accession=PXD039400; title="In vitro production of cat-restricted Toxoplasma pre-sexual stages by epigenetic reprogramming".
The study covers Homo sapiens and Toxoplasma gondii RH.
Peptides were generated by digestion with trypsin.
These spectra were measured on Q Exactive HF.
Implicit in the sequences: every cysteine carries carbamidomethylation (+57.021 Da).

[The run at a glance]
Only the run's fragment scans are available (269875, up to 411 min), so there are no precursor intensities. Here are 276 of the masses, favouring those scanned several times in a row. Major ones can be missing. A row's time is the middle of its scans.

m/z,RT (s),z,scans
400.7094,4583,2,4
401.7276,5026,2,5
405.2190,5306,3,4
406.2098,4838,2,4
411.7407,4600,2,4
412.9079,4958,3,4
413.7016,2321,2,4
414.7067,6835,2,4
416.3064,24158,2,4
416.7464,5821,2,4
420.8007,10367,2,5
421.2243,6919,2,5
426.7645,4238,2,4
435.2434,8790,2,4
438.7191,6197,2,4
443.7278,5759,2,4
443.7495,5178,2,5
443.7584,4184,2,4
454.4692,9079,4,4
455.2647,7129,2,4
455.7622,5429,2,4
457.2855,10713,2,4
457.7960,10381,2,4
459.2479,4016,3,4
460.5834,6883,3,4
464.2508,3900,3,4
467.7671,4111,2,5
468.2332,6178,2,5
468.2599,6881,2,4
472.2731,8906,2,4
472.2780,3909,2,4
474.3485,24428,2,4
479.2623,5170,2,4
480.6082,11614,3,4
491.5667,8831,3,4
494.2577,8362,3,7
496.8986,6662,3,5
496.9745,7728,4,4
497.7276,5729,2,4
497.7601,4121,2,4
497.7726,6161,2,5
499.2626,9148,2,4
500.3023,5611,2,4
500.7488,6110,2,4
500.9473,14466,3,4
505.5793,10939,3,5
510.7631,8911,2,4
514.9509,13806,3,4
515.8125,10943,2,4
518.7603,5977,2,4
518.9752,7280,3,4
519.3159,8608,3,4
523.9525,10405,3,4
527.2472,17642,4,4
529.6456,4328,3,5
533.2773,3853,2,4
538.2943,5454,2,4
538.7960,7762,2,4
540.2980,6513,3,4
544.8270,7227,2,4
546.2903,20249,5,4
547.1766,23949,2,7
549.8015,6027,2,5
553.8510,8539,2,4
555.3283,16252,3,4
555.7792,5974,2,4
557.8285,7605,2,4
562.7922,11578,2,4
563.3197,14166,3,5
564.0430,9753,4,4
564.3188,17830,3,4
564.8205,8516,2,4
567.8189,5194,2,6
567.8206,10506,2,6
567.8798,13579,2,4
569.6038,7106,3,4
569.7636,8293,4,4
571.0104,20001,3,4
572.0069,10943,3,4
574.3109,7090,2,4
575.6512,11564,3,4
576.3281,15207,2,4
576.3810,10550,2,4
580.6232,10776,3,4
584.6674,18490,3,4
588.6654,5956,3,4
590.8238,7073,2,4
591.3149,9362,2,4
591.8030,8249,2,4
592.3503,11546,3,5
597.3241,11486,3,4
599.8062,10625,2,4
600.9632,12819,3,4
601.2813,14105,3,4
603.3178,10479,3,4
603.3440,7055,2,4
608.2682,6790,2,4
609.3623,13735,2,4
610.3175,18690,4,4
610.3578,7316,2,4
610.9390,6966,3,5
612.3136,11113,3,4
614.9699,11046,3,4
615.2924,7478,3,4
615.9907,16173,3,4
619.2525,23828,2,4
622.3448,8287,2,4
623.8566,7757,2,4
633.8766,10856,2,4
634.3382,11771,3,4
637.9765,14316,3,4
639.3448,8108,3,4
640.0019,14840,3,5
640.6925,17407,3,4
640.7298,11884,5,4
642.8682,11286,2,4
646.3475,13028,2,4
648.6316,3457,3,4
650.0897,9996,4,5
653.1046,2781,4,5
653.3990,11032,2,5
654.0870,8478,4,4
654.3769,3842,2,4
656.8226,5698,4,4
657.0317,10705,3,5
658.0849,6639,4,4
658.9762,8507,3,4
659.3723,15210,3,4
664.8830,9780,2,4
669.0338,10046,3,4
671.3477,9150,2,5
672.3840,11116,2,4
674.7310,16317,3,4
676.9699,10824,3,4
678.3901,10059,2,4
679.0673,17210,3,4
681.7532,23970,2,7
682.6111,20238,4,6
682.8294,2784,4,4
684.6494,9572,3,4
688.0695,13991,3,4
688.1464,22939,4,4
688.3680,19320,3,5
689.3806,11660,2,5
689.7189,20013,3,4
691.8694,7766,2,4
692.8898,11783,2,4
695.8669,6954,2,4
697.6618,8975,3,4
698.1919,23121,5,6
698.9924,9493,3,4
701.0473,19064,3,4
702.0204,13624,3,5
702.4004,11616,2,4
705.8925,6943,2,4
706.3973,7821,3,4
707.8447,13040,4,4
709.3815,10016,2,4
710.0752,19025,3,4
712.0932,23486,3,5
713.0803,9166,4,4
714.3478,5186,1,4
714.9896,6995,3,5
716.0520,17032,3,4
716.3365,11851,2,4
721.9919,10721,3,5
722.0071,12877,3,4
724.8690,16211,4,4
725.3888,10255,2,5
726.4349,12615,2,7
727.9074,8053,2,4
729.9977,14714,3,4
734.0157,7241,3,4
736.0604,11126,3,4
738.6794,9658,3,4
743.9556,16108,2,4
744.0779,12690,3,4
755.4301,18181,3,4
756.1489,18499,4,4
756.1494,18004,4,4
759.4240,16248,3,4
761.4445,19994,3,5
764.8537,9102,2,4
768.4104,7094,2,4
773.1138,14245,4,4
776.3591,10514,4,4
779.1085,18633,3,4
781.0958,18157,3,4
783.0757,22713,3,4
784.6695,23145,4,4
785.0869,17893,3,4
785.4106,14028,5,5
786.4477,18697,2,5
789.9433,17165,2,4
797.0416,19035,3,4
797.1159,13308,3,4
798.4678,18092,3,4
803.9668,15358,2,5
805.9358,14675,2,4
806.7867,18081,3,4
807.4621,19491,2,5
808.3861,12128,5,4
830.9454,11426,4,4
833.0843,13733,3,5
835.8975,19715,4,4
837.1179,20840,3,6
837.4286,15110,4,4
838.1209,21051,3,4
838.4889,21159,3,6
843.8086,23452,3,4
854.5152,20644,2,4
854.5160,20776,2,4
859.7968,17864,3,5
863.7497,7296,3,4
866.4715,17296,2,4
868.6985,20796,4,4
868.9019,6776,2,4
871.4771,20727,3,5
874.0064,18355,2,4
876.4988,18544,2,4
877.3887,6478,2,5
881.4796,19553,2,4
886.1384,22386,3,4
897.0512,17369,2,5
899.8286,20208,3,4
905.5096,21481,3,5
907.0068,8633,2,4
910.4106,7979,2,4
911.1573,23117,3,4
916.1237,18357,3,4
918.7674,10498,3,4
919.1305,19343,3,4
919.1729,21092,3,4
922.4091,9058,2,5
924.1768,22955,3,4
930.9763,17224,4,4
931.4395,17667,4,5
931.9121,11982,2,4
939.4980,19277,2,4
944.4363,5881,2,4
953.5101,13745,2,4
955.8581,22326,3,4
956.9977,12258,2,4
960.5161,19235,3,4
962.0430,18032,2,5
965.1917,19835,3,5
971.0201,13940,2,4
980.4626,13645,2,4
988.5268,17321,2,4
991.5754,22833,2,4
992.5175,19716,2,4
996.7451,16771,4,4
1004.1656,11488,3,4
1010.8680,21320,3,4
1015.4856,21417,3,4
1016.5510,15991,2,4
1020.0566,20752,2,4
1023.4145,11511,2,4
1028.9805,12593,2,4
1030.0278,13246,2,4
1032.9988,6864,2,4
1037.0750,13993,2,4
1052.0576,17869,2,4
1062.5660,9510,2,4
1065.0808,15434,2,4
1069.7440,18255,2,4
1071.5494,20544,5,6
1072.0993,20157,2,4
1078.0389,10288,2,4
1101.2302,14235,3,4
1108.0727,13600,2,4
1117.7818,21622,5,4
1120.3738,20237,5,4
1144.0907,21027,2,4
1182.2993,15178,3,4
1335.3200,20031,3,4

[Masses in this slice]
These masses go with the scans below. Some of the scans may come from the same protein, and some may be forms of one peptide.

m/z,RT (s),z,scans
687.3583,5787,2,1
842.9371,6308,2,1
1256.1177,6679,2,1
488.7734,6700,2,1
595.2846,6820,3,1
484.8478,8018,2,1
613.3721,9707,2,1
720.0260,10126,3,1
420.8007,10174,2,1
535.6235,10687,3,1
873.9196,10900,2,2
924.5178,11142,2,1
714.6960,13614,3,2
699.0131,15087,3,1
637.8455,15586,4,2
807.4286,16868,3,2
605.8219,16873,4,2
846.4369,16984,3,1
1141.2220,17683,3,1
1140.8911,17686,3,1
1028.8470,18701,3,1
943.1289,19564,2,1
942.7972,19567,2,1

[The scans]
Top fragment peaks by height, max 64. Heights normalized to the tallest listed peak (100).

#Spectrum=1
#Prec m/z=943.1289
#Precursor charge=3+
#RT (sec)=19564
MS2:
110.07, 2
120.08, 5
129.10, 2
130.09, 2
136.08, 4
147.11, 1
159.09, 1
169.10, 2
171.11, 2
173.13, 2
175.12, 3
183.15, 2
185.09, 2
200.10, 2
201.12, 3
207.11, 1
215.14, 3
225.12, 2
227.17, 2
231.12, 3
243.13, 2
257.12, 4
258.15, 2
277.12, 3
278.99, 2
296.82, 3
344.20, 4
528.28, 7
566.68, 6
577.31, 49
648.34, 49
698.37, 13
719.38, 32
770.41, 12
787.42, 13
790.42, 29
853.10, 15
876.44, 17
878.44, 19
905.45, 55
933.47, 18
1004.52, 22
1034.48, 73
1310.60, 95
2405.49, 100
Peak identities: {"y1 +R": 175.12, "y5": 577.31, "y6 +A": 648.34, "y7 +A": 719.38, "y8 +A": 790.42, "y9 +D": 905.45, "y10 +E": 1034.48, "y12 +FE": 1310.60, "b2 +SL": 201.12, "b6": 698.37, "a2": 173.13, "internal AP": 169.10, "internal AV": 171.11, "internal QA": 200.10, "internal IE-CO": 215.14, "internal IE-H2O": 225.12, "internal LI": 227.17, "internal IE": 243.13, "internal QQ": 257.12, "immonium F": 120.08, "immonium Y": 136.08}
Best match: SLQQQLIEDYQAVFEEDAAAPAFSR via the M+1 peak (good)
Source protein: Vps53 family, N-terminal protein (BN1205_054050, B9QHL6, Toxoplasma gondii)

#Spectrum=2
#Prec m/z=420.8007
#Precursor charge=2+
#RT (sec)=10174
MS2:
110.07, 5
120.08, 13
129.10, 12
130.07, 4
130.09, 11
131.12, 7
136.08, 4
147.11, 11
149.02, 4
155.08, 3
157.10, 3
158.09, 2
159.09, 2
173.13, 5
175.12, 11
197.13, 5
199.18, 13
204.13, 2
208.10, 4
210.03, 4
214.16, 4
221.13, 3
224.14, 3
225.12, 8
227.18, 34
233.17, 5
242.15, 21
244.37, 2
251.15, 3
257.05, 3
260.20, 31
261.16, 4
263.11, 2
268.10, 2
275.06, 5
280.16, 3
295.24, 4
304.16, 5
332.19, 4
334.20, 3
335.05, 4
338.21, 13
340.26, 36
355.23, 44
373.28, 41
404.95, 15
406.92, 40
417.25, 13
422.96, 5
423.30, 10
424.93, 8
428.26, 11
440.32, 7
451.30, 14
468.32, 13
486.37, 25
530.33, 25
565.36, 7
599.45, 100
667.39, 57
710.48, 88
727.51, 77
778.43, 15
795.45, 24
Peak identities: {"y1 +K": 147.11, "y2 +L": 260.20, "y3 +L": 373.28, "y4 +L": 486.37, "y5 +L": 599.45, "y6 +Q": 727.51, "b2 +IQ": 242.15, "b3 +L": 355.23, "b4 +L": 468.32, "y1-H2O": 129.10, "y1-NH3": 130.09, "y6-NH3": 710.48, "b2-H2O": 224.14, "b2-NH3": 225.12, "b3-NH3": 338.21, "b4-NH3": 451.30, "a2": 214.16, "a4": 440.32, "internal LL-CO": 199.18, "internal LL": 227.18, "internal LLL": 340.26}
Best match: IQLLLLK (good); or LQLLLLK (speculative)
Leucine and isoleucine cannot be told apart here.
Source protein: Putative U2 small nuclear ribonucleoprotein family protein (BN1205_044490, B9QFB9, Toxoplasma gondii) (or a close relative)
Further peaks fit a co-eluting peptide: TTFIQHLLER (3+), giving y1 175.12, y2 304.16, y3 417.25, y4 530.33, y5 667.39, y6 795.45

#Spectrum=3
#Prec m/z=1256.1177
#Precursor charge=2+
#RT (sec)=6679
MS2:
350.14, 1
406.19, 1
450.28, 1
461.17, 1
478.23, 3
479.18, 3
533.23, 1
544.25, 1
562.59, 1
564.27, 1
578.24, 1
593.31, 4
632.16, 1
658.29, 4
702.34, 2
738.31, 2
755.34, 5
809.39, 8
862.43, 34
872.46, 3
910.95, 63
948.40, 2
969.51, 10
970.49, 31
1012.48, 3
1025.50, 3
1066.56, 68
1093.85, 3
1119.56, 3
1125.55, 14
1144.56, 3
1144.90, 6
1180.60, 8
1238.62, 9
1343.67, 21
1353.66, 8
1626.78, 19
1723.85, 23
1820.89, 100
Peak identities: {"y10": 872.46, "y11 +P": 969.51, "y12 +P": 1066.56, "y13 +N": 1180.60, "y14 +Y": 1343.67, "y17 +PAD": 1626.78, "y18 +P": 1723.85, "y18(2+)": 862.43, "y19 +P": 1820.89, "y19(2+)": 910.95, "b3 +EGY": 350.14, "b4 +E": 479.18, "b4-H2O": 461.17, "internal YEI": 406.19, "internal PPPAD": 478.23}
Best match: EGYEIVPPPADYNPPPSSAAAAAAR (good)
Source protein: Putative U2 small nuclear ribonucleoprotein family protein (BN1205_044490, B9QFB9, Toxoplasma gondii)

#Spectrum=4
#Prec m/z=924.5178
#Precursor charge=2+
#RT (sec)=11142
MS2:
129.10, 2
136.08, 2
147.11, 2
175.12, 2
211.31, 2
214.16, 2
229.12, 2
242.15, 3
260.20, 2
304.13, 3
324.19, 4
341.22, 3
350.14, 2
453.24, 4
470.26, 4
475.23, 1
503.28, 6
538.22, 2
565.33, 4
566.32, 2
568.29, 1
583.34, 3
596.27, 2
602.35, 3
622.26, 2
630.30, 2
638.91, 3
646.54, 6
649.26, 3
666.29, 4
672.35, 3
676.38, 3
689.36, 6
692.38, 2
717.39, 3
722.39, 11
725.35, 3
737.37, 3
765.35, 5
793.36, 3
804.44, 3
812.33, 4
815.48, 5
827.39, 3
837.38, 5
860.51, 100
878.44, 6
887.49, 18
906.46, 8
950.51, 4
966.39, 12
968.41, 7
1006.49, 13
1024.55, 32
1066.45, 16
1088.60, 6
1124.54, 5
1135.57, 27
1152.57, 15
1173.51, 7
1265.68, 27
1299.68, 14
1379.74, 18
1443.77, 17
Peak identities: {"y1 +K": 147.11, "y2 +L": 260.20, "y5 +DQV": 602.35, "y6 +D": 717.39, "y8 +GL": 887.49, "y9 +H": 1024.55, "y11 +IQ": 1265.68, "b2 +QL": 242.15, "b3 +V": 341.22, "b4 +E": 470.26, "b5 +I": 583.34, "y1-H2O": 129.10, "y10-NH3": 1135.57, "y10-NH3(2+)": 568.29, "b3-NH3": 324.19, "b4-NH3": 453.24, "b5-H2O": 565.33, "b5-NH3": 566.32, "b12-H2O(2+)": 672.35, "a2": 214.16}
Best match: QLVEIIQHGLDDQVLK (firm)
Source protein: Putative U2 small nuclear ribonucleoprotein family protein (BN1205_044490, B9QFB9, Toxoplasma gondii)

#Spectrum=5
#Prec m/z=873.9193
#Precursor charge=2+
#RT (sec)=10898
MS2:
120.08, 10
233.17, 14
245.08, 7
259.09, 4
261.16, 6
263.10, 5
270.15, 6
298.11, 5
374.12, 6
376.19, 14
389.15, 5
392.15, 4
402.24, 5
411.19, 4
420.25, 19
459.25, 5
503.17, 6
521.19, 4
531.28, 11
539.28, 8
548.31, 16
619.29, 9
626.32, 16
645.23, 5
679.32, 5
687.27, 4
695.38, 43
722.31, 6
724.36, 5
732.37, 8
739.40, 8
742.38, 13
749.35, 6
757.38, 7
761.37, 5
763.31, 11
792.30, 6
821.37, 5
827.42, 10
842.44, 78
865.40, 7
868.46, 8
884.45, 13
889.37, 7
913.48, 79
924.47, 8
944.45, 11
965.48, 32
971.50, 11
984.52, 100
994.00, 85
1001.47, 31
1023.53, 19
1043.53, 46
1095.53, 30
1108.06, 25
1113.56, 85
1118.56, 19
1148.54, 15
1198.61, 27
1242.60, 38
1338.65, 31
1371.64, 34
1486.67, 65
Peak identities: {"y4": 420.25, "y5 +Q": 548.31, "y6 +F": 695.38, "y7 +F": 842.44, "y8 +A": 913.48, "y9 +A": 984.52, "y10 +E": 1113.56, "y11 +E": 1242.60, "y12 +E": 1371.64, "y13 +D": 1486.67, "b2 +LF": 261.16, "b3 +D": 376.19, "b6 +EEE": 763.31, "y4-H2O": 402.24, "y5-NH3": 531.28, "y10-H2O": 1095.53, "a2": 233.17, "precursor-NH3(2+)": 865.40, "internal DE": 245.08, "internal EE": 259.09, "internal FD": 263.10, "internal DEE": 374.12, "internal FDE": 392.15, "internal DEEE": 503.17, "internal FDEE": 521.19, "immonium F": 120.08}
Best match: LFDEEEAAFFQSSVK (firm)
Source protein: Putative transmembrane protein (BN1205_081670, B9Q3U4, Toxoplasma gondii)

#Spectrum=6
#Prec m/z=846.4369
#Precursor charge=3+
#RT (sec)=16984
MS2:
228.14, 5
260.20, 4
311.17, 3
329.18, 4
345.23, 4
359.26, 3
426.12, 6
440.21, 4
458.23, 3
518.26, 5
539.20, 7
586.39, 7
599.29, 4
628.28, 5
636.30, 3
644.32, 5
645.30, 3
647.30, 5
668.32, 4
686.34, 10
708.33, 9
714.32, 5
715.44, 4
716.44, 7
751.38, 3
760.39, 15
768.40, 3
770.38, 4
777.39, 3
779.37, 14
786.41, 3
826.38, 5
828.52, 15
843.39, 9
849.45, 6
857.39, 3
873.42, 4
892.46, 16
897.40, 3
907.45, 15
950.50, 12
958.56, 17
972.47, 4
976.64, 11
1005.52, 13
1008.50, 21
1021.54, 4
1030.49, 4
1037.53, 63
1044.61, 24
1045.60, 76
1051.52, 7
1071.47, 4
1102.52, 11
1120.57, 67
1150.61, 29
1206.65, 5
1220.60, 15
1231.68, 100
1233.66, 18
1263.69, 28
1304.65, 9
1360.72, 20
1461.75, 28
Peak identities: {"y6": 518.26, "y7 +E": 647.30, "y8 +L": 760.39, "y9 +F": 907.45, "y10 +T": 1008.50, "y13 +PAQ": 1304.65, "b7": 708.33, "b8 +A": 779.37, "b9 +L": 892.46, "b10 +L": 1005.52, "b11 +D": 1120.57, "b12 +L": 1233.66, "y13-NH3(2+)": 644.32, "a8": 751.38}
Best match: DAEALHAALLDLPAQTFLEGADAGK (good)
Source protein: Vps53 family, N-terminal protein (BN1205_054050, B9QHL6, Toxoplasma gondii)

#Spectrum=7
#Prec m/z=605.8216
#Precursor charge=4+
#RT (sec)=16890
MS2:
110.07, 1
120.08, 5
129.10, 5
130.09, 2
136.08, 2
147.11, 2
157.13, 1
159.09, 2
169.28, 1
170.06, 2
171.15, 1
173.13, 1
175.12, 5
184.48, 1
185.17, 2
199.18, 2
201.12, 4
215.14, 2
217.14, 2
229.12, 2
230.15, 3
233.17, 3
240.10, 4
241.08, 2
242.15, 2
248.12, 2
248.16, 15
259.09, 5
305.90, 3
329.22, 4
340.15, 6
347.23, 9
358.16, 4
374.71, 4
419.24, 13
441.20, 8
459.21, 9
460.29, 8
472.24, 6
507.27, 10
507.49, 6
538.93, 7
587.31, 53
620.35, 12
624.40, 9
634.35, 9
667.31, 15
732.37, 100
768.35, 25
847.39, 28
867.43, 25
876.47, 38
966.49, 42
Peak identities: {"y1 +R": 175.12, "y3 +PF": 419.24, "y6 +PSE": 732.37, "y7 +D": 847.39, "b6": 507.27, "b7 +I": 620.35, "b8(2+) +Q": 374.71, "b9 +Q": 876.47, "internal VE-CO": 201.12, "internal VE": 229.12, "internal IQ": 242.15, "internal EDL-H2O": 340.15, "internal EDL": 358.16, "internal DLKD": 472.24, "immonium H": 110.07, "immonium F": 120.08}
Best match: AGGAHIIQQIVEDLKDPSEPFR (good)
Source protein: Putative U2 small nuclear ribonucleoprotein family protein (BN1205_044490, B9QFB9, Toxoplasma gondii)

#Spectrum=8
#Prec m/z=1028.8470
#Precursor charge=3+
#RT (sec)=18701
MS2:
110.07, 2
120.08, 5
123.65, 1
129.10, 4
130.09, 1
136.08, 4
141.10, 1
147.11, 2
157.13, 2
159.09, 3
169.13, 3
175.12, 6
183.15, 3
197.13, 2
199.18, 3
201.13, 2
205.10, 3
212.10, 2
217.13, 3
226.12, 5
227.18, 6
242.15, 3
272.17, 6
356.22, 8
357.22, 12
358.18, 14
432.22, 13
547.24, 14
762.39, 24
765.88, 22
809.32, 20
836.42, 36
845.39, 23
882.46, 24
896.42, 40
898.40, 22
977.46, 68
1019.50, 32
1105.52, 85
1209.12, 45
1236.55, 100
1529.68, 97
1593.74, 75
Peak identities: {"y1 +R": 175.12, "y3 +QE": 432.22, "y8": 977.46, "y9 +Q": 1105.52, "y10 +M": 1236.55, "y13 +PLM[Oxidation]": 1593.74, "b8": 762.39, "y14-NH3(2+)": 845.39, "internal IL-CO": 199.18, "internal FG": 205.10, "internal IL": 227.18, "internal QI": 242.15, "internal PLM[Oxidation]": 358.18, "immonium F": 120.08}
Best match: SKEFGAAALFNQILPLM[Oxidation]MQSTLEDQER via the M+1 peak (fair); or SKEFGAAALFN[Deamidated]QILPLM[Oxidation]MQSTLEDQER (speculative)
Deamidation and a 13C precursor both add about 1 Da.
Source protein: Putative U2 small nuclear ribonucleoprotein family protein (BN1205_044490, B9QFB9, Toxoplasma gondii)

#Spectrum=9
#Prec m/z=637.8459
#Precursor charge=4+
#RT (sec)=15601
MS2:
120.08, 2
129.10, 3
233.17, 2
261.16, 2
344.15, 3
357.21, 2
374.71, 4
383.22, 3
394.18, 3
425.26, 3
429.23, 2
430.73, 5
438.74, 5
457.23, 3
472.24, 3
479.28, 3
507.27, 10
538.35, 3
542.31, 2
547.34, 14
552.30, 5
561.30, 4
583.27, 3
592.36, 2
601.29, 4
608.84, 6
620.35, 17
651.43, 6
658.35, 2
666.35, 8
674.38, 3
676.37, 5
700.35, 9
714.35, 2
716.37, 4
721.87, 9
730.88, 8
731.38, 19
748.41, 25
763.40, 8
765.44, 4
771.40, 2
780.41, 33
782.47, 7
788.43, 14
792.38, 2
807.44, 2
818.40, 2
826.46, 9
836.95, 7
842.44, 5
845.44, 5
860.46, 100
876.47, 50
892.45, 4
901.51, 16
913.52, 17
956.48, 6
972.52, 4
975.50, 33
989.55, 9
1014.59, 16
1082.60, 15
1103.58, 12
Relative to scan 7, this peptide measures about 128.10 Da heavier. Recurring here: scan 7's b6, b7, b8(2+) and b9. Moved by the same mass: that scan's y3 to 547.34 (y4 here), y6 to 860.46 (y7 here), y7 to 975.50 (y8 here).
Peak identities: {"y4": 547.34, "y5 +E": 676.37, "y6 +S": 763.40, "y7 +P": 860.46, "y7(2+)": 430.73, "y8 +D": 975.50, "y9 +K": 1103.58, "y9(2+)": 552.30, "y10(2+) +L": 608.84, "y11(2+) +D": 666.35, "y12(2+) +E": 730.88, "y13(2+) +V": 780.41, "y14(2+) +I": 836.95, "y20(3+)": 788.43, "y21(3+) +G": 807.44, "b5": 394.18, "b6 +I": 507.27, "b7 +I": 620.35, "b8 +Q": 748.41, "b8(2+)": 374.71, "b9 +Q": 876.47, "b9(2+)": 438.74, "b10 +I": 989.55, "y1-H2O": 129.10, "y12-H2O(2+)": 721.87, "y13-H2O(2+)": 771.40, "b8-NH3": 731.38, "b10-NH3": 972.52, "a6": 479.28, "a7": 592.36, "internal VED": 344.15, "internal IVED": 457.23, "internal DLKD": 472.24, "internal PSEPFR": 714.35, "immonium F": 120.08}
Best match: AGGAHIIQQIVEDLKDPSEPFRK (firm)
Source protein: Putative U2 small nuclear ribonucleoprotein family protein (BN1205_044490, B9QFB9, Toxoplasma gondii)
Further peaks fit a co-eluting peptide: VKELLENPAMMLLHLR (3+), giving b3 357.21, y3 425.26, y4 538.35, y5 651.43, y6 782.47

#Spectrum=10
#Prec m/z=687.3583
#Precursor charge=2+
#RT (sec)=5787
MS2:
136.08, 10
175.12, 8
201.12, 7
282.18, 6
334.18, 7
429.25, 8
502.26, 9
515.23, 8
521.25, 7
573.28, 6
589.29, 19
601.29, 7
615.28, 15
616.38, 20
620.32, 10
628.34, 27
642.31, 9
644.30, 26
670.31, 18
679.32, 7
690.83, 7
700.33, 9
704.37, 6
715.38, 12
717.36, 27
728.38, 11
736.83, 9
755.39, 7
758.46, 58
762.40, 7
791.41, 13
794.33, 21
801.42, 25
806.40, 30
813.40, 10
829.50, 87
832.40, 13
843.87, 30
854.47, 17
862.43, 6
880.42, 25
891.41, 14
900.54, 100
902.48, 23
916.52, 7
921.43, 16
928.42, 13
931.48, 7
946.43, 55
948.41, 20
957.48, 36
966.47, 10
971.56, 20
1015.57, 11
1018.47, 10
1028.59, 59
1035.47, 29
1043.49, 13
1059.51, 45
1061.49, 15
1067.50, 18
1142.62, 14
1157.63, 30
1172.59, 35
Peak identities: {"y1 +R": 175.12, "y6": 616.38, "y8 +AA": 758.46, "y9 +A": 829.50, "y10 +A": 900.54, "y11 +A": 971.56, "y12 +G": 1028.59, "y13 +E": 1157.63}
Best match: SEEGAAAAAAALVSR (firm)
Source protein: Putative U2 small nuclear ribonucleoprotein family protein (BN1205_044490, B9QFB9, Toxoplasma gondii)

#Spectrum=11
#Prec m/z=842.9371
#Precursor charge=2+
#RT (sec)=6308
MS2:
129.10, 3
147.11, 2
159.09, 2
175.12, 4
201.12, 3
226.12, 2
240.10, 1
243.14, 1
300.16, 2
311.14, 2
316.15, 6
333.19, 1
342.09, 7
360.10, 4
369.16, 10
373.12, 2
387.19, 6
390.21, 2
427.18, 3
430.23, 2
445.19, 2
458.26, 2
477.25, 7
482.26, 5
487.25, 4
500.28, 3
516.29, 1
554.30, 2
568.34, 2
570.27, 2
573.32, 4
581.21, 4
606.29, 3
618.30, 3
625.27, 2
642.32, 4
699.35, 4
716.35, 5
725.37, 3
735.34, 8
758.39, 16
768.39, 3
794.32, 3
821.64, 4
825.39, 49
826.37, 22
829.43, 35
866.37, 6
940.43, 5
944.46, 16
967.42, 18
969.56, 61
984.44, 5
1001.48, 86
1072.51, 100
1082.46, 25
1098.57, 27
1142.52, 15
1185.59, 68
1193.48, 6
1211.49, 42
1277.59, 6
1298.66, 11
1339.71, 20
Peak identities: {"y1 +R": 175.12, "y5": 516.29, "y8 +GGQ": 758.39, "y9 +A": 829.43, "y10 +D": 944.46, "y11 +G": 1001.48, "y12 +A": 1072.51, "y13 +L": 1185.59, "b2 +SL": 201.12, "b3 +D": 316.15, "b4 +A": 387.19, "b5 +L": 500.28, "y11-NH3": 984.44, "b5-H2O": 482.26, "internal LDA": 300.16}
Best match: SLDALLAGDAGGQAQAAR (firm)
Source protein: Vps53 family, N-terminal protein (BN1205_054050, B9QHL6, Toxoplasma gondii)

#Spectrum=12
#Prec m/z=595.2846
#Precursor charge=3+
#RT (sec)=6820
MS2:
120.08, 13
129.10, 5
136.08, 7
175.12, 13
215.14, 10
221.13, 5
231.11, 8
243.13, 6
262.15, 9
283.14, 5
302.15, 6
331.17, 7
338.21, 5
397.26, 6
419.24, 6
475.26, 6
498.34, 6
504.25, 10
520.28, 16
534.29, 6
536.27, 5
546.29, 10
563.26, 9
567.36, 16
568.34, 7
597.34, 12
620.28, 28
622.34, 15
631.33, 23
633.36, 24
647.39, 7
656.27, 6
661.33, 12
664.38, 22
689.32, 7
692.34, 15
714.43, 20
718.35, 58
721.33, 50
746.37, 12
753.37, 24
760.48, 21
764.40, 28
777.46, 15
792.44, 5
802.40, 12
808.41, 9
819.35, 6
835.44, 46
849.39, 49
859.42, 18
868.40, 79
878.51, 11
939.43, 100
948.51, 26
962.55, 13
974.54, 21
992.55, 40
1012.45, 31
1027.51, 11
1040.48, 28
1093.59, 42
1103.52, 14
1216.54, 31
Peak identities: {"y1 +R": 175.12, "y4 +ENK": 546.29, "y5 +D": 661.33, "y5(2+)": 331.17, "y6 +G": 718.35, "y7 +M": 849.39, "y8 +Y": 1012.45, "y10 +GF": 1216.54, "immonium F": 120.08, "immonium Y": 136.08}
Best match: VPANWGFYMGDENKR (good)
Source protein: Palmitoyltransferase (BN1205_029470, A0A125YWM5, Toxoplasma gondii)
Further peaks fit a co-eluting peptide: FTAFTGWDSR (2+), giving y2 262.15, y4 563.26, y5 620.28, y6 721.33, y7 868.40, y8 939.43, y9 1040.48

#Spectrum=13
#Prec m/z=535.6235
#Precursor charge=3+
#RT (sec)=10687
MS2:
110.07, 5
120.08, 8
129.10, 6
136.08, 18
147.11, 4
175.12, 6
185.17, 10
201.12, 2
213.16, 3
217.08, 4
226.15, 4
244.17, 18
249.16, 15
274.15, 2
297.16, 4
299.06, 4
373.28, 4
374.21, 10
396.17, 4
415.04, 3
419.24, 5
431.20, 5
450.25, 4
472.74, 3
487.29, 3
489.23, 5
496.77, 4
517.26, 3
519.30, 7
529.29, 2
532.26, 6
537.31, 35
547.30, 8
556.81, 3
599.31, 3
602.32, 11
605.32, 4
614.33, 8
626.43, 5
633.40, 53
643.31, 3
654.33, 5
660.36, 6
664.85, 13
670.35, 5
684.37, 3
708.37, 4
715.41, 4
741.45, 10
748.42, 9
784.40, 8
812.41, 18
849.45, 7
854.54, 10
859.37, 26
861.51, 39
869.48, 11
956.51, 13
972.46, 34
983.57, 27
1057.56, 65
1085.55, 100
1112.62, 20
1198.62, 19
Peak identities: {"y1 +K": 147.11, "y2 +P": 244.17, "y5 +RLL": 626.43, "y6 +D": 741.45, "y7 +L": 854.54, "y9 +EE": 1112.62, "y9(2+)": 556.81, "y10(2+) +D": 614.33, "y11(2+) +T": 664.85, "y1-H2O": 129.10, "y2-H2O": 226.15, "y10-H2O(2+)": 605.32, "a2": 249.16, "immonium Y": 136.08}
Best match: YLTDEELDRLLPK (firm)
Source protein: Putative U2 small nuclear ribonucleoprotein family protein (BN1205_044490, B9QFB9, Toxoplasma gondii)

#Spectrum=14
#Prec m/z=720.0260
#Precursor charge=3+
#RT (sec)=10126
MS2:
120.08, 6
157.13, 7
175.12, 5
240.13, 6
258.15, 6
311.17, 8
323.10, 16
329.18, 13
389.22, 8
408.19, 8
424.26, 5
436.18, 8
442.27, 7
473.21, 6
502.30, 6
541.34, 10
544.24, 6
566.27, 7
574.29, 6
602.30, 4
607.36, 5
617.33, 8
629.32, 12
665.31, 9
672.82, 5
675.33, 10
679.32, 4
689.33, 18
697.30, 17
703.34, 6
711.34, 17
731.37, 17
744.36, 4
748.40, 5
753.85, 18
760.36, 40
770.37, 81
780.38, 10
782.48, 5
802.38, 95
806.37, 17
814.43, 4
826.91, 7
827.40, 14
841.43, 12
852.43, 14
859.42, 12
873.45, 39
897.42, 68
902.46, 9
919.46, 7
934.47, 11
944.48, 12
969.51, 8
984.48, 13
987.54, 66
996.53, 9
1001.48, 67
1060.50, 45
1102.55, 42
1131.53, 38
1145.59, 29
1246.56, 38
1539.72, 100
Peak identities: {"y1 +R": 175.12, "y4 +YYT": 602.30, "y5 +S": 689.33, "y6 +A": 760.36, "y7 +H": 897.42, "y8 +Y": 1060.50, "y9 +A": 1131.53, "y9(2+)": 566.27, "y10 +D": 1246.56, "y11(2+) +M[Oxidation]": 697.30, "y12(2+) +L": 753.85, "y13(2+) +P": 802.38, "b4": 329.18, "b5 +I": 442.27, "y13-CH4SO": 1539.72, "y13-CH4SO(2+)": 770.37, "b4-H2O": 311.17, "b5-H2O": 424.26, "a2": 157.13, "internal IGS-H2O": 240.13, "internal IGS": 258.15, "internal PLM[Oxidation]DA": 544.24}
Best match: AIGSIIPLM[Oxidation]DAYHASYYTR (firm)
Source protein: Putative U2 small nuclear ribonucleoprotein family protein (BN1205_044490, B9QFB9, Toxoplasma gondii)
Further peaks fit a co-eluting peptide: VISQLLQFQTGAAANDLNQK (3+), giving y3 389.22, y4 502.30, b5 541.34, y6 731.37, b7 782.48, y8 873.45, y9 944.48, y11 1102.55

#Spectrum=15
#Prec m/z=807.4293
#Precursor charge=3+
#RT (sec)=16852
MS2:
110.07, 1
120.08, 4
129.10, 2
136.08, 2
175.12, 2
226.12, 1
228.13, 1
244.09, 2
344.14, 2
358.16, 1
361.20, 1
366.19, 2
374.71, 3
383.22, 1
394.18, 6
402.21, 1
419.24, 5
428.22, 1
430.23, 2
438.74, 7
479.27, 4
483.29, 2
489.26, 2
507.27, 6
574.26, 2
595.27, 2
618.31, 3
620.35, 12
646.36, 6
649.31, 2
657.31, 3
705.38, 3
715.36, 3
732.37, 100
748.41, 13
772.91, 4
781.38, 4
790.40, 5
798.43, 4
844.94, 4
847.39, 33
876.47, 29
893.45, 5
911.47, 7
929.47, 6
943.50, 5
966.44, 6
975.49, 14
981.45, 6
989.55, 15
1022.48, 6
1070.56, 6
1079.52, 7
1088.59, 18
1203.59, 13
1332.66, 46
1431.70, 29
Same neutral mass as scan 7, in a different charge state. Shared peaks include scan 7's b6, b7, b8(2+), b9, y1, y3, y6 and y7.
Peak identities: {"y1 +R": 175.12, "y3 +PF": 419.24, "y6 +PSE": 732.37, "y7 +D": 847.39, "y8 +K": 975.49, "y9 +L": 1088.59, "y10 +D": 1203.59, "y11 +E": 1332.66, "y12 +V": 1431.70, "y13(2+) +I": 772.91, "b5": 394.18, "b6 +I": 507.27, "b7 +I": 620.35, "b8 +Q": 748.41, "b8(2+)": 374.71, "b9 +Q": 876.47, "b9(2+)": 438.74, "b10 +I": 989.55, "b16(2+)": 844.94, "y3-NH3": 402.21, "y9-H2O": 1070.56, "b6-H2O": 489.26, "b8-NH3(2+)": 366.19, "b9-NH3(2+)": 430.23, "a6": 479.27, "internal VED": 344.14, "internal EDL": 358.16, "internal KDPS": 428.22, "internal IIQQ": 483.29, "immonium H": 110.07, "immonium F": 120.08}
Best match: AGGAHIIQQIVEDLKDPSEPFR (firm)
Source protein: Putative U2 small nuclear ribonucleoprotein family protein (BN1205_044490, B9QFB9, Toxoplasma gondii)

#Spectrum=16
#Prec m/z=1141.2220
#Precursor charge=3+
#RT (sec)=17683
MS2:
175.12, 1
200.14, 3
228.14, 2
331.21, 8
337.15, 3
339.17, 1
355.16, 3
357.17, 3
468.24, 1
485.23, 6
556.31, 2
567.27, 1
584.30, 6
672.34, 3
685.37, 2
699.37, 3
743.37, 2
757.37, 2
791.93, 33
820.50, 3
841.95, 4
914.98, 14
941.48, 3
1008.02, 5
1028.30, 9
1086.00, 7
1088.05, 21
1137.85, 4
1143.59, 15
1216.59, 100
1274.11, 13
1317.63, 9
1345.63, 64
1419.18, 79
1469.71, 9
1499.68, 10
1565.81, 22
Peak identities: {"y1 +R": 175.12, "y3 +GV": 331.21, "y7": 699.37, "y11(2+)": 556.31, "y15(2+)": 791.93, "y17(2+) +FV": 914.98, "y18(2+) +W": 1008.02, "y19(2+) +C": 1088.05, "y21(2+) +PC": 1216.59, "y24(2+) +GSN": 1345.63, "y25(2+) +F": 1419.18, "b2 +NI": 228.14, "b3 +E": 357.17, "b4 +Q": 485.23, "b5 +V": 584.30, "y15-NH3": 1565.81, "b3-H2O": 339.17, "b5-NH3": 567.27, "a2": 200.14}
Best match: NIEQVFGSNPCCWFVPVQFAANRPVGDGVR via the M+1 peak (good)
Source protein: Palmitoyltransferase (BN1205_029470, A0A125YWM5, Toxoplasma gondii)

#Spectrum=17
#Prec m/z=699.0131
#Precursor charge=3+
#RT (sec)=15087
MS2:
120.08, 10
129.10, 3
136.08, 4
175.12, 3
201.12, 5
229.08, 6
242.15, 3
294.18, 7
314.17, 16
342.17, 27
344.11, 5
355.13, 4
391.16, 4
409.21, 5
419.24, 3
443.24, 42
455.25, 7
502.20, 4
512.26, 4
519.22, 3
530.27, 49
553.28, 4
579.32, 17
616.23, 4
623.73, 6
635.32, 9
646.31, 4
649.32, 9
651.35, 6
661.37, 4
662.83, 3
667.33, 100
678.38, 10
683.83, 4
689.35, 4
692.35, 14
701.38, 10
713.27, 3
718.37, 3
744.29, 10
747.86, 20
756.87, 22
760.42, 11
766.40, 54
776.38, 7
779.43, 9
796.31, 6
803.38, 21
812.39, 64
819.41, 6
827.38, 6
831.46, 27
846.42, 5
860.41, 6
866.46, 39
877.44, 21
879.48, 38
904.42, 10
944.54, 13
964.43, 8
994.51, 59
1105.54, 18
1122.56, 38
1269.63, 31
Peak identities: {"y1 +R": 175.12, "y5": 443.24, "y6 +S": 530.27, "y7 +H": 667.33, "y8 +V": 766.40, "y9 +L": 879.48, "y10 +D": 994.51, "y11 +Q": 1122.56, "y12 +F": 1269.63, "y12(2+)": 635.32, "y13(2+) +N": 692.35, "y14(2+) +E": 756.87, "y16(2+) +LQ": 877.44, "b2 +[Acetyl]-AD": 229.08, "b3 +I": 342.17, "b4 +L": 455.25, "y6-H2O": 512.26, "y7-H2O": 649.32, "y11-NH3": 1105.54, "y11-NH3(2+)": 553.28, "y13-NH3(2+)": 683.83, "y14-H2O(2+)": 747.86, "y15-NH3(2+)": 812.39, "a3": 314.17, "internal LQ": 242.15, "internal ENF": 391.16, "internal QENF": 519.22, "immonium F": 120.08}
Best match: [Acetyl]-ADILQENFQDLVHSPGGGR (firm)
Source protein: Putative transmembrane protein (BN1205_081670, B9Q3U4, Toxoplasma gondii)

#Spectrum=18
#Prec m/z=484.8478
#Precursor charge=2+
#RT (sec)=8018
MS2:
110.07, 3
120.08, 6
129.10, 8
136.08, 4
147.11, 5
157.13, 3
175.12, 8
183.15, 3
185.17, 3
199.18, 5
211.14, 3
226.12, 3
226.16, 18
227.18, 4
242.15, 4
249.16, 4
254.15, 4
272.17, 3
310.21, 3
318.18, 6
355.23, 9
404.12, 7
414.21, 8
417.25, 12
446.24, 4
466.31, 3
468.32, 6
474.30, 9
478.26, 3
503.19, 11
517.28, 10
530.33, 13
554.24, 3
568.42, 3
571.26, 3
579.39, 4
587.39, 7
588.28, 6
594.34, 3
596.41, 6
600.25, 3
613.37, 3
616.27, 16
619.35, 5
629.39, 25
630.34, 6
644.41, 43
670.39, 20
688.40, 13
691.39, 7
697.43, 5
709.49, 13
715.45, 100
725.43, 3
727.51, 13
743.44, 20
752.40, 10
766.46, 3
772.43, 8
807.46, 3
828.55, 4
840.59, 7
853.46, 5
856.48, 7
Relative to scan 2, the neutral mass is about 128.09 Da heavier. The peaks in common include that scan's y1 and y6. Shifted by that mass: that scan's b4 to 596.41 (b5 here).
Peak identities: {"y1 +K": 147.11, "y6": 727.51, "y7 +I": 840.59, "b5": 596.41, "b6 +L": 709.49, "y1-H2O": 129.10, "b4-NH3": 466.31, "b5-NH3": 579.39, "a5": 568.42}
Best match: KIQLLLLK (good)
Source protein: Putative U2 small nuclear ribonucleoprotein family protein (BN1205_044490, B9QFB9, Toxoplasma gondii)

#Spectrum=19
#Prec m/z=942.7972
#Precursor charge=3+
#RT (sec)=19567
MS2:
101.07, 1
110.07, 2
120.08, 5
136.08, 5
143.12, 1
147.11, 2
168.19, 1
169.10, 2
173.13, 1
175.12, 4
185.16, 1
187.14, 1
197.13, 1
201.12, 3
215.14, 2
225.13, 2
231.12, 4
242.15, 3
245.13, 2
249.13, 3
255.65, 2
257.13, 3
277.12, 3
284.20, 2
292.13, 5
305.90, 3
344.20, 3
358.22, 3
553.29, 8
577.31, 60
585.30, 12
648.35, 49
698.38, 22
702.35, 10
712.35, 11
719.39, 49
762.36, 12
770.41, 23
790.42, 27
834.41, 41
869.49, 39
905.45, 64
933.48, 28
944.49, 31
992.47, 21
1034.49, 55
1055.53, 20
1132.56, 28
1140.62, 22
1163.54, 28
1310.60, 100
Peak identities: {"y1 +R": 175.12, "y5": 577.31, "y6 +A": 648.35, "y7 +A": 719.39, "y8 +A": 790.42, "y9 +D": 905.45, "y10 +E": 1034.49, "y11 +E": 1163.54, "y12 +F": 1310.60, "b2 +SL": 201.12, "b5 +QQQ": 585.30, "y2-NH3": 245.13, "a2": 173.13, "internal AP": 169.10, "internal LQ": 242.15, "internal FE-CO": 249.13, "internal QQ": 257.13, "internal FE": 277.12, "internal YQ": 292.13, "immonium Q": 101.07, "immonium F": 120.08, "immonium Y": 136.08}
Best match: SLQQQLIEDYQAVFEEDAAAPAFSR (firm)
Source protein: Vps53 family, N-terminal protein (BN1205_054050, B9QHL6, Toxoplasma gondii)

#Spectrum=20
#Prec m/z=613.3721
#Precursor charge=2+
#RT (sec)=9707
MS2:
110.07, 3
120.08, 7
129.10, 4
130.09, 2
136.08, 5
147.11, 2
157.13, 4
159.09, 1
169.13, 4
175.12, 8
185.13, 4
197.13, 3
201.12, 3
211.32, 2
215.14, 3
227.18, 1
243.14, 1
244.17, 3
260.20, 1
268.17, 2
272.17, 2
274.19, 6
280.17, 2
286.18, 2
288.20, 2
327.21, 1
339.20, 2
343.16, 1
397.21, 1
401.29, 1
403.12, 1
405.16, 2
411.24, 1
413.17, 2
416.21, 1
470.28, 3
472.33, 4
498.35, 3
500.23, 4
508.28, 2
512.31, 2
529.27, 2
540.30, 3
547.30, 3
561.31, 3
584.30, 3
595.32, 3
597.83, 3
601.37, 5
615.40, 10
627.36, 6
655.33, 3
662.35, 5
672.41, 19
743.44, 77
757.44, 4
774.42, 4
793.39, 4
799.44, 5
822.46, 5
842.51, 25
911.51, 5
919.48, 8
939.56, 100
Peak identities: {"y1 +R": 175.12, "y2 +L": 288.20, "y3 +L": 401.29, "y4 +A": 472.33, "y5 +E": 601.37, "y6 +A": 672.41, "y7 +A": 743.44, "y8 +V": 842.51, "y9 +P": 939.56, "b2 +AL": 185.13, "b3 +T": 286.18, "b3-H2O": 268.17, "a2": 157.13, "internal PV-CO": 169.13, "internal PV": 197.13, "internal LT": 215.14, "internal LL": 227.18, "internal PVAA": 339.20, "internal AAEA": 343.16}
Best match: ALTPVAAEALLR via the M+1 peak (firm)
Source protein: Vps53 family, N-terminal protein (BN1205_054050, B9QHL6, Toxoplasma gondii)

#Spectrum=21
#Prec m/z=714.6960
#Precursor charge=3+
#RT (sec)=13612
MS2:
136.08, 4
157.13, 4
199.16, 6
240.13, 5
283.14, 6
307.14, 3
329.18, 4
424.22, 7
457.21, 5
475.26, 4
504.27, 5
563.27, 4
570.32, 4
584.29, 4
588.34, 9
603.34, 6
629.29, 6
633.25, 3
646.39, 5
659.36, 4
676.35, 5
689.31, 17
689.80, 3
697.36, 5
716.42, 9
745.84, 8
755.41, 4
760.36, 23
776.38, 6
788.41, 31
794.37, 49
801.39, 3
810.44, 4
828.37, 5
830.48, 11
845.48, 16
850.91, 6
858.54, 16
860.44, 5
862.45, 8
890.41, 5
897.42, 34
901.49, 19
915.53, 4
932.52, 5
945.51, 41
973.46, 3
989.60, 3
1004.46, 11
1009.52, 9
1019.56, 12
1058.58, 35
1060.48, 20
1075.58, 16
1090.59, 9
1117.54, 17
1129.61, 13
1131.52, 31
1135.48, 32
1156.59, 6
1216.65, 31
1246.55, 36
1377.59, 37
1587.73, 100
Relative to scan 14, this peptide measures about 15.99 Da lighter. Shared peaks include scan 14's b4, y5, y6, y7, y8, y9 and y10. Moved by the same mass, divided by the ion's charge: that scan's y12(2+) to 745.84, y13(2+) to 794.37.
Peak identities: {"y5": 689.31, "y6 +A": 760.36, "y7 +H": 897.42, "y8 +Y": 1060.48, "y9 +A": 1131.52, "y10 +D": 1246.55, "y11 +M": 1377.59, "y12(2+) +L": 745.84, "y13 +P": 1587.73, "y13(2+)": 794.37, "y14(2+) +I": 850.91, "b4": 329.18, "y4-H2O": 584.29, "a2": 157.13, "internal PLMD": 457.21, "immonium Y": 136.08}
Best match: AIGSIIPLMDAYHASYYTR (firm)
Source protein: Putative U2 small nuclear ribonucleoprotein family protein (BN1205_044490, B9QFB9, Toxoplasma gondii)

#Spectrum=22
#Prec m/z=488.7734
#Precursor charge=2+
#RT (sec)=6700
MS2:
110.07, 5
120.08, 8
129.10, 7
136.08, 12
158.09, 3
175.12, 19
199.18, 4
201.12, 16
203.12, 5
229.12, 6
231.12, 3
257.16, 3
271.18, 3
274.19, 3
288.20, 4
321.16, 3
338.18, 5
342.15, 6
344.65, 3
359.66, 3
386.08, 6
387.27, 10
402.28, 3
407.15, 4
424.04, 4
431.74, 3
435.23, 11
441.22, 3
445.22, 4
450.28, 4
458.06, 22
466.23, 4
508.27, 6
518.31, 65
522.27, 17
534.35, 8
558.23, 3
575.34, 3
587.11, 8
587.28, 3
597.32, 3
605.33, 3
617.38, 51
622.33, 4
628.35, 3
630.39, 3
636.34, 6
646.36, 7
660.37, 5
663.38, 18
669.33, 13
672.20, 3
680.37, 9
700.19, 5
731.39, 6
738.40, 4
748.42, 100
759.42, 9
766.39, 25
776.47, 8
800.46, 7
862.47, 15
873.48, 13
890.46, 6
Peak identities: {"y1 +R": 175.12, "y2 +V": 274.19, "y3 +L": 387.27, "y4 +M": 518.31, "y5 +V": 617.38, "y6 +M": 748.42, "b2 +EV": 229.12, "y1-NH3": 158.09, "y2-NH3": 257.16, "b3-H2O": 342.15, "b4-H2O": 441.22, "a2": 201.12, "internal VM-CO": 203.12, "internal VM": 231.12}
Best match: EVMVMLVR (firm)
Source protein: Putative U2 small nuclear ribonucleoprotein family protein (BN1205_044490, B9QFB9, Toxoplasma gondii)

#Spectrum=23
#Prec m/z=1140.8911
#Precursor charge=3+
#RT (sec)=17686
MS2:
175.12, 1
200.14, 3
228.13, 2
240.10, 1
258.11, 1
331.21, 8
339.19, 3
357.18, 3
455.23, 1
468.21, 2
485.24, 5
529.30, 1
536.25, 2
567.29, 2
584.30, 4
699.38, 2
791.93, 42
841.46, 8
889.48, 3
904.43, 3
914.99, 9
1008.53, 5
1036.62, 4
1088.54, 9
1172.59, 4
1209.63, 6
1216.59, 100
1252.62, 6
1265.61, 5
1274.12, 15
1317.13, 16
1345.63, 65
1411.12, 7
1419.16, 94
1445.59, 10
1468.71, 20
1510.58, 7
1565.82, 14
Peak identities: {"y1 +R": 175.12, "y3 +GV": 331.21, "y7": 699.38, "y15(2+)": 791.93, "y16(2+) +V": 841.46, "y17(2+) +F": 914.99, "y21(2+)": 1216.59, "y23(2+) +SN": 1317.13, "y24(2+) +G": 1345.63, "y26(2+) +VF": 1468.71, "b2 +NI": 228.13, "b3 +E": 357.18, "b4 +Q": 485.24, "b5 +V": 584.30, "y15-NH3": 1565.82, "b4-NH3": 468.21, "a2": 200.14, "internal EQ-H2O": 240.10, "internal EQ": 258.11}
Best match: NIEQVFGSNPCCWFVPVQFAANRPVGDGVR (good)
Source protein: Palmitoyltransferase (BN1205_029470, A0A125YWM5, Toxoplasma gondii)

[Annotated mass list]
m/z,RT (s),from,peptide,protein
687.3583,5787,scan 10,SEEGAAAAAAALVSR,Putative U2 small nuclear ribonucleoprotein family protein (B9QFB9)
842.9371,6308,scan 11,SLDALLAGDAGGQAQAAR,"Vps53 family, N-terminal protein (B9QHL6)"
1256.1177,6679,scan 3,EGYEIVPPPADYNPPPSSAAAAAAR,Putative U2 small nuclear ribonucleoprotein family protein (B9QFB9)
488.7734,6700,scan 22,EVMVMLVR,Putative U2 small nuclear ribonucleoprotein family protein (B9QFB9)
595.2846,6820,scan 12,VPANWGFYMGDENKR,Palmitoyltransferase (A0A125YWM5)
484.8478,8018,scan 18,KIQLLLLK,Putative U2 small nuclear ribonucleoprotein family protein (B9QFB9)
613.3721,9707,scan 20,ALTPVAAEALLR via the M+1 peak,"Vps53 family, N-terminal protein (B9QHL6)"
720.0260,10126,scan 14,AIGSIIPLM[Oxidation]DAYHASYYTR,Putative U2 small nuclear ribonucleoprotein family protein (B9QFB9)
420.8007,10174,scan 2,IQLLLLK,Putative U2 small nuclear ribonucleoprotein family protein (B9QFB9) (or a close relative)
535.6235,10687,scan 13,YLTDEELDRLLPK,Putative U2 small nuclear ribonucleoprotein family protein (B9QFB9)
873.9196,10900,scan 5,LFDEEEAAFFQSSVK,Putative transmembrane protein (B9Q3U4)
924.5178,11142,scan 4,QLVEIIQHGLDDQVLK,Putative U2 small nuclear ribonucleoprotein family protein (B9QFB9)
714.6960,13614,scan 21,AIGSIIPLMDAYHASYYTR,Putative U2 small nuclear ribonucleoprotein family protein (B9QFB9)
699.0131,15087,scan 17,[Acetyl]-ADILQENFQDLVHSPGGGR,Putative transmembrane protein (B9Q3U4)
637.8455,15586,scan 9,AGGAHIIQQIVEDLKDPSEPFRK,Putative U2 small nuclear ribonucleoprotein family protein (B9QFB9)
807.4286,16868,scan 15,AGGAHIIQQIVEDLKDPSEPFR,Putative U2 small nuclear ribonucleoprotein family protein (B9QFB9)
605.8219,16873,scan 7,AGGAHIIQQIVEDLKDPSEPFR,Putative U2 small nuclear ribonucleoprotein family protein (B9QFB9)
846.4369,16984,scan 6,DAEALHAALLDLPAQTFLEGADAGK,"Vps53 family, N-terminal protein (B9QHL6)"
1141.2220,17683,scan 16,NIEQVFGSNPCCWFVPVQFAANRPVGDGVR via the M+1 peak,Palmitoyltransferase (A0A125YWM5)
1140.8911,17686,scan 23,NIEQVFGSNPCCWFVPVQFAANRPVGDGVR,Palmitoyltransferase (A0A125YWM5)
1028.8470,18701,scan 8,SKEFGAAALFNQILPLM[Oxidation]MQSTLEDQER via the M+1 peak (uncertain),Putative U2 small nuclear ribonucleoprotein family protein (B9QFB9)
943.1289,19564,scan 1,SLQQQLIEDYQAVFEEDAAAPAFSR via the M+1 peak,"Vps53 family, N-terminal protein (B9QHL6)"
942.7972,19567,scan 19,SLQQQLIEDYQAVFEEDAAAPAFSR,"Vps53 family, N-terminal protein (B9QHL6)"

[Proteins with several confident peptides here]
- Scans 1, 6, 11, 19 and 20: 4 peptides of Vps53 family, N-terminal protein (BN1205_054050, B9QHL6, Toxoplasma gondii). These scans cover residues 255-279, 590-607 and 904-940 of its 1029 residues.
- Scans 2, 3, 4, 7, 8, 9, 10, 13, 14, 15, 18, 21 and 22: 11 peptides of Putative U2 small nuclear ribonucleoprotein family protein (BN1205_044490, B9QFB9, Toxoplasma gondii). These scans cover residues 225-239, 451-488, 577-584, 604-630, 766-781, 830-856 and 925-947 of its 1386 residues. 1 of the peptides could also come from a close relative.
- Scans 5 and 17: 2 peptides of Putative transmembrane protein (BN1205_081670, B9Q3U4, Toxoplasma gondii). These scans cover residues 2-20 and 47-61 of its 217 residues.
- Scans 12, 16 and 23: 2 peptides of Palmitoyltransferase (BN1205_029470, A0A125YWM5, Toxoplasma gondii). These scans cover residues 148-162 and 320-349 of its 361 residues.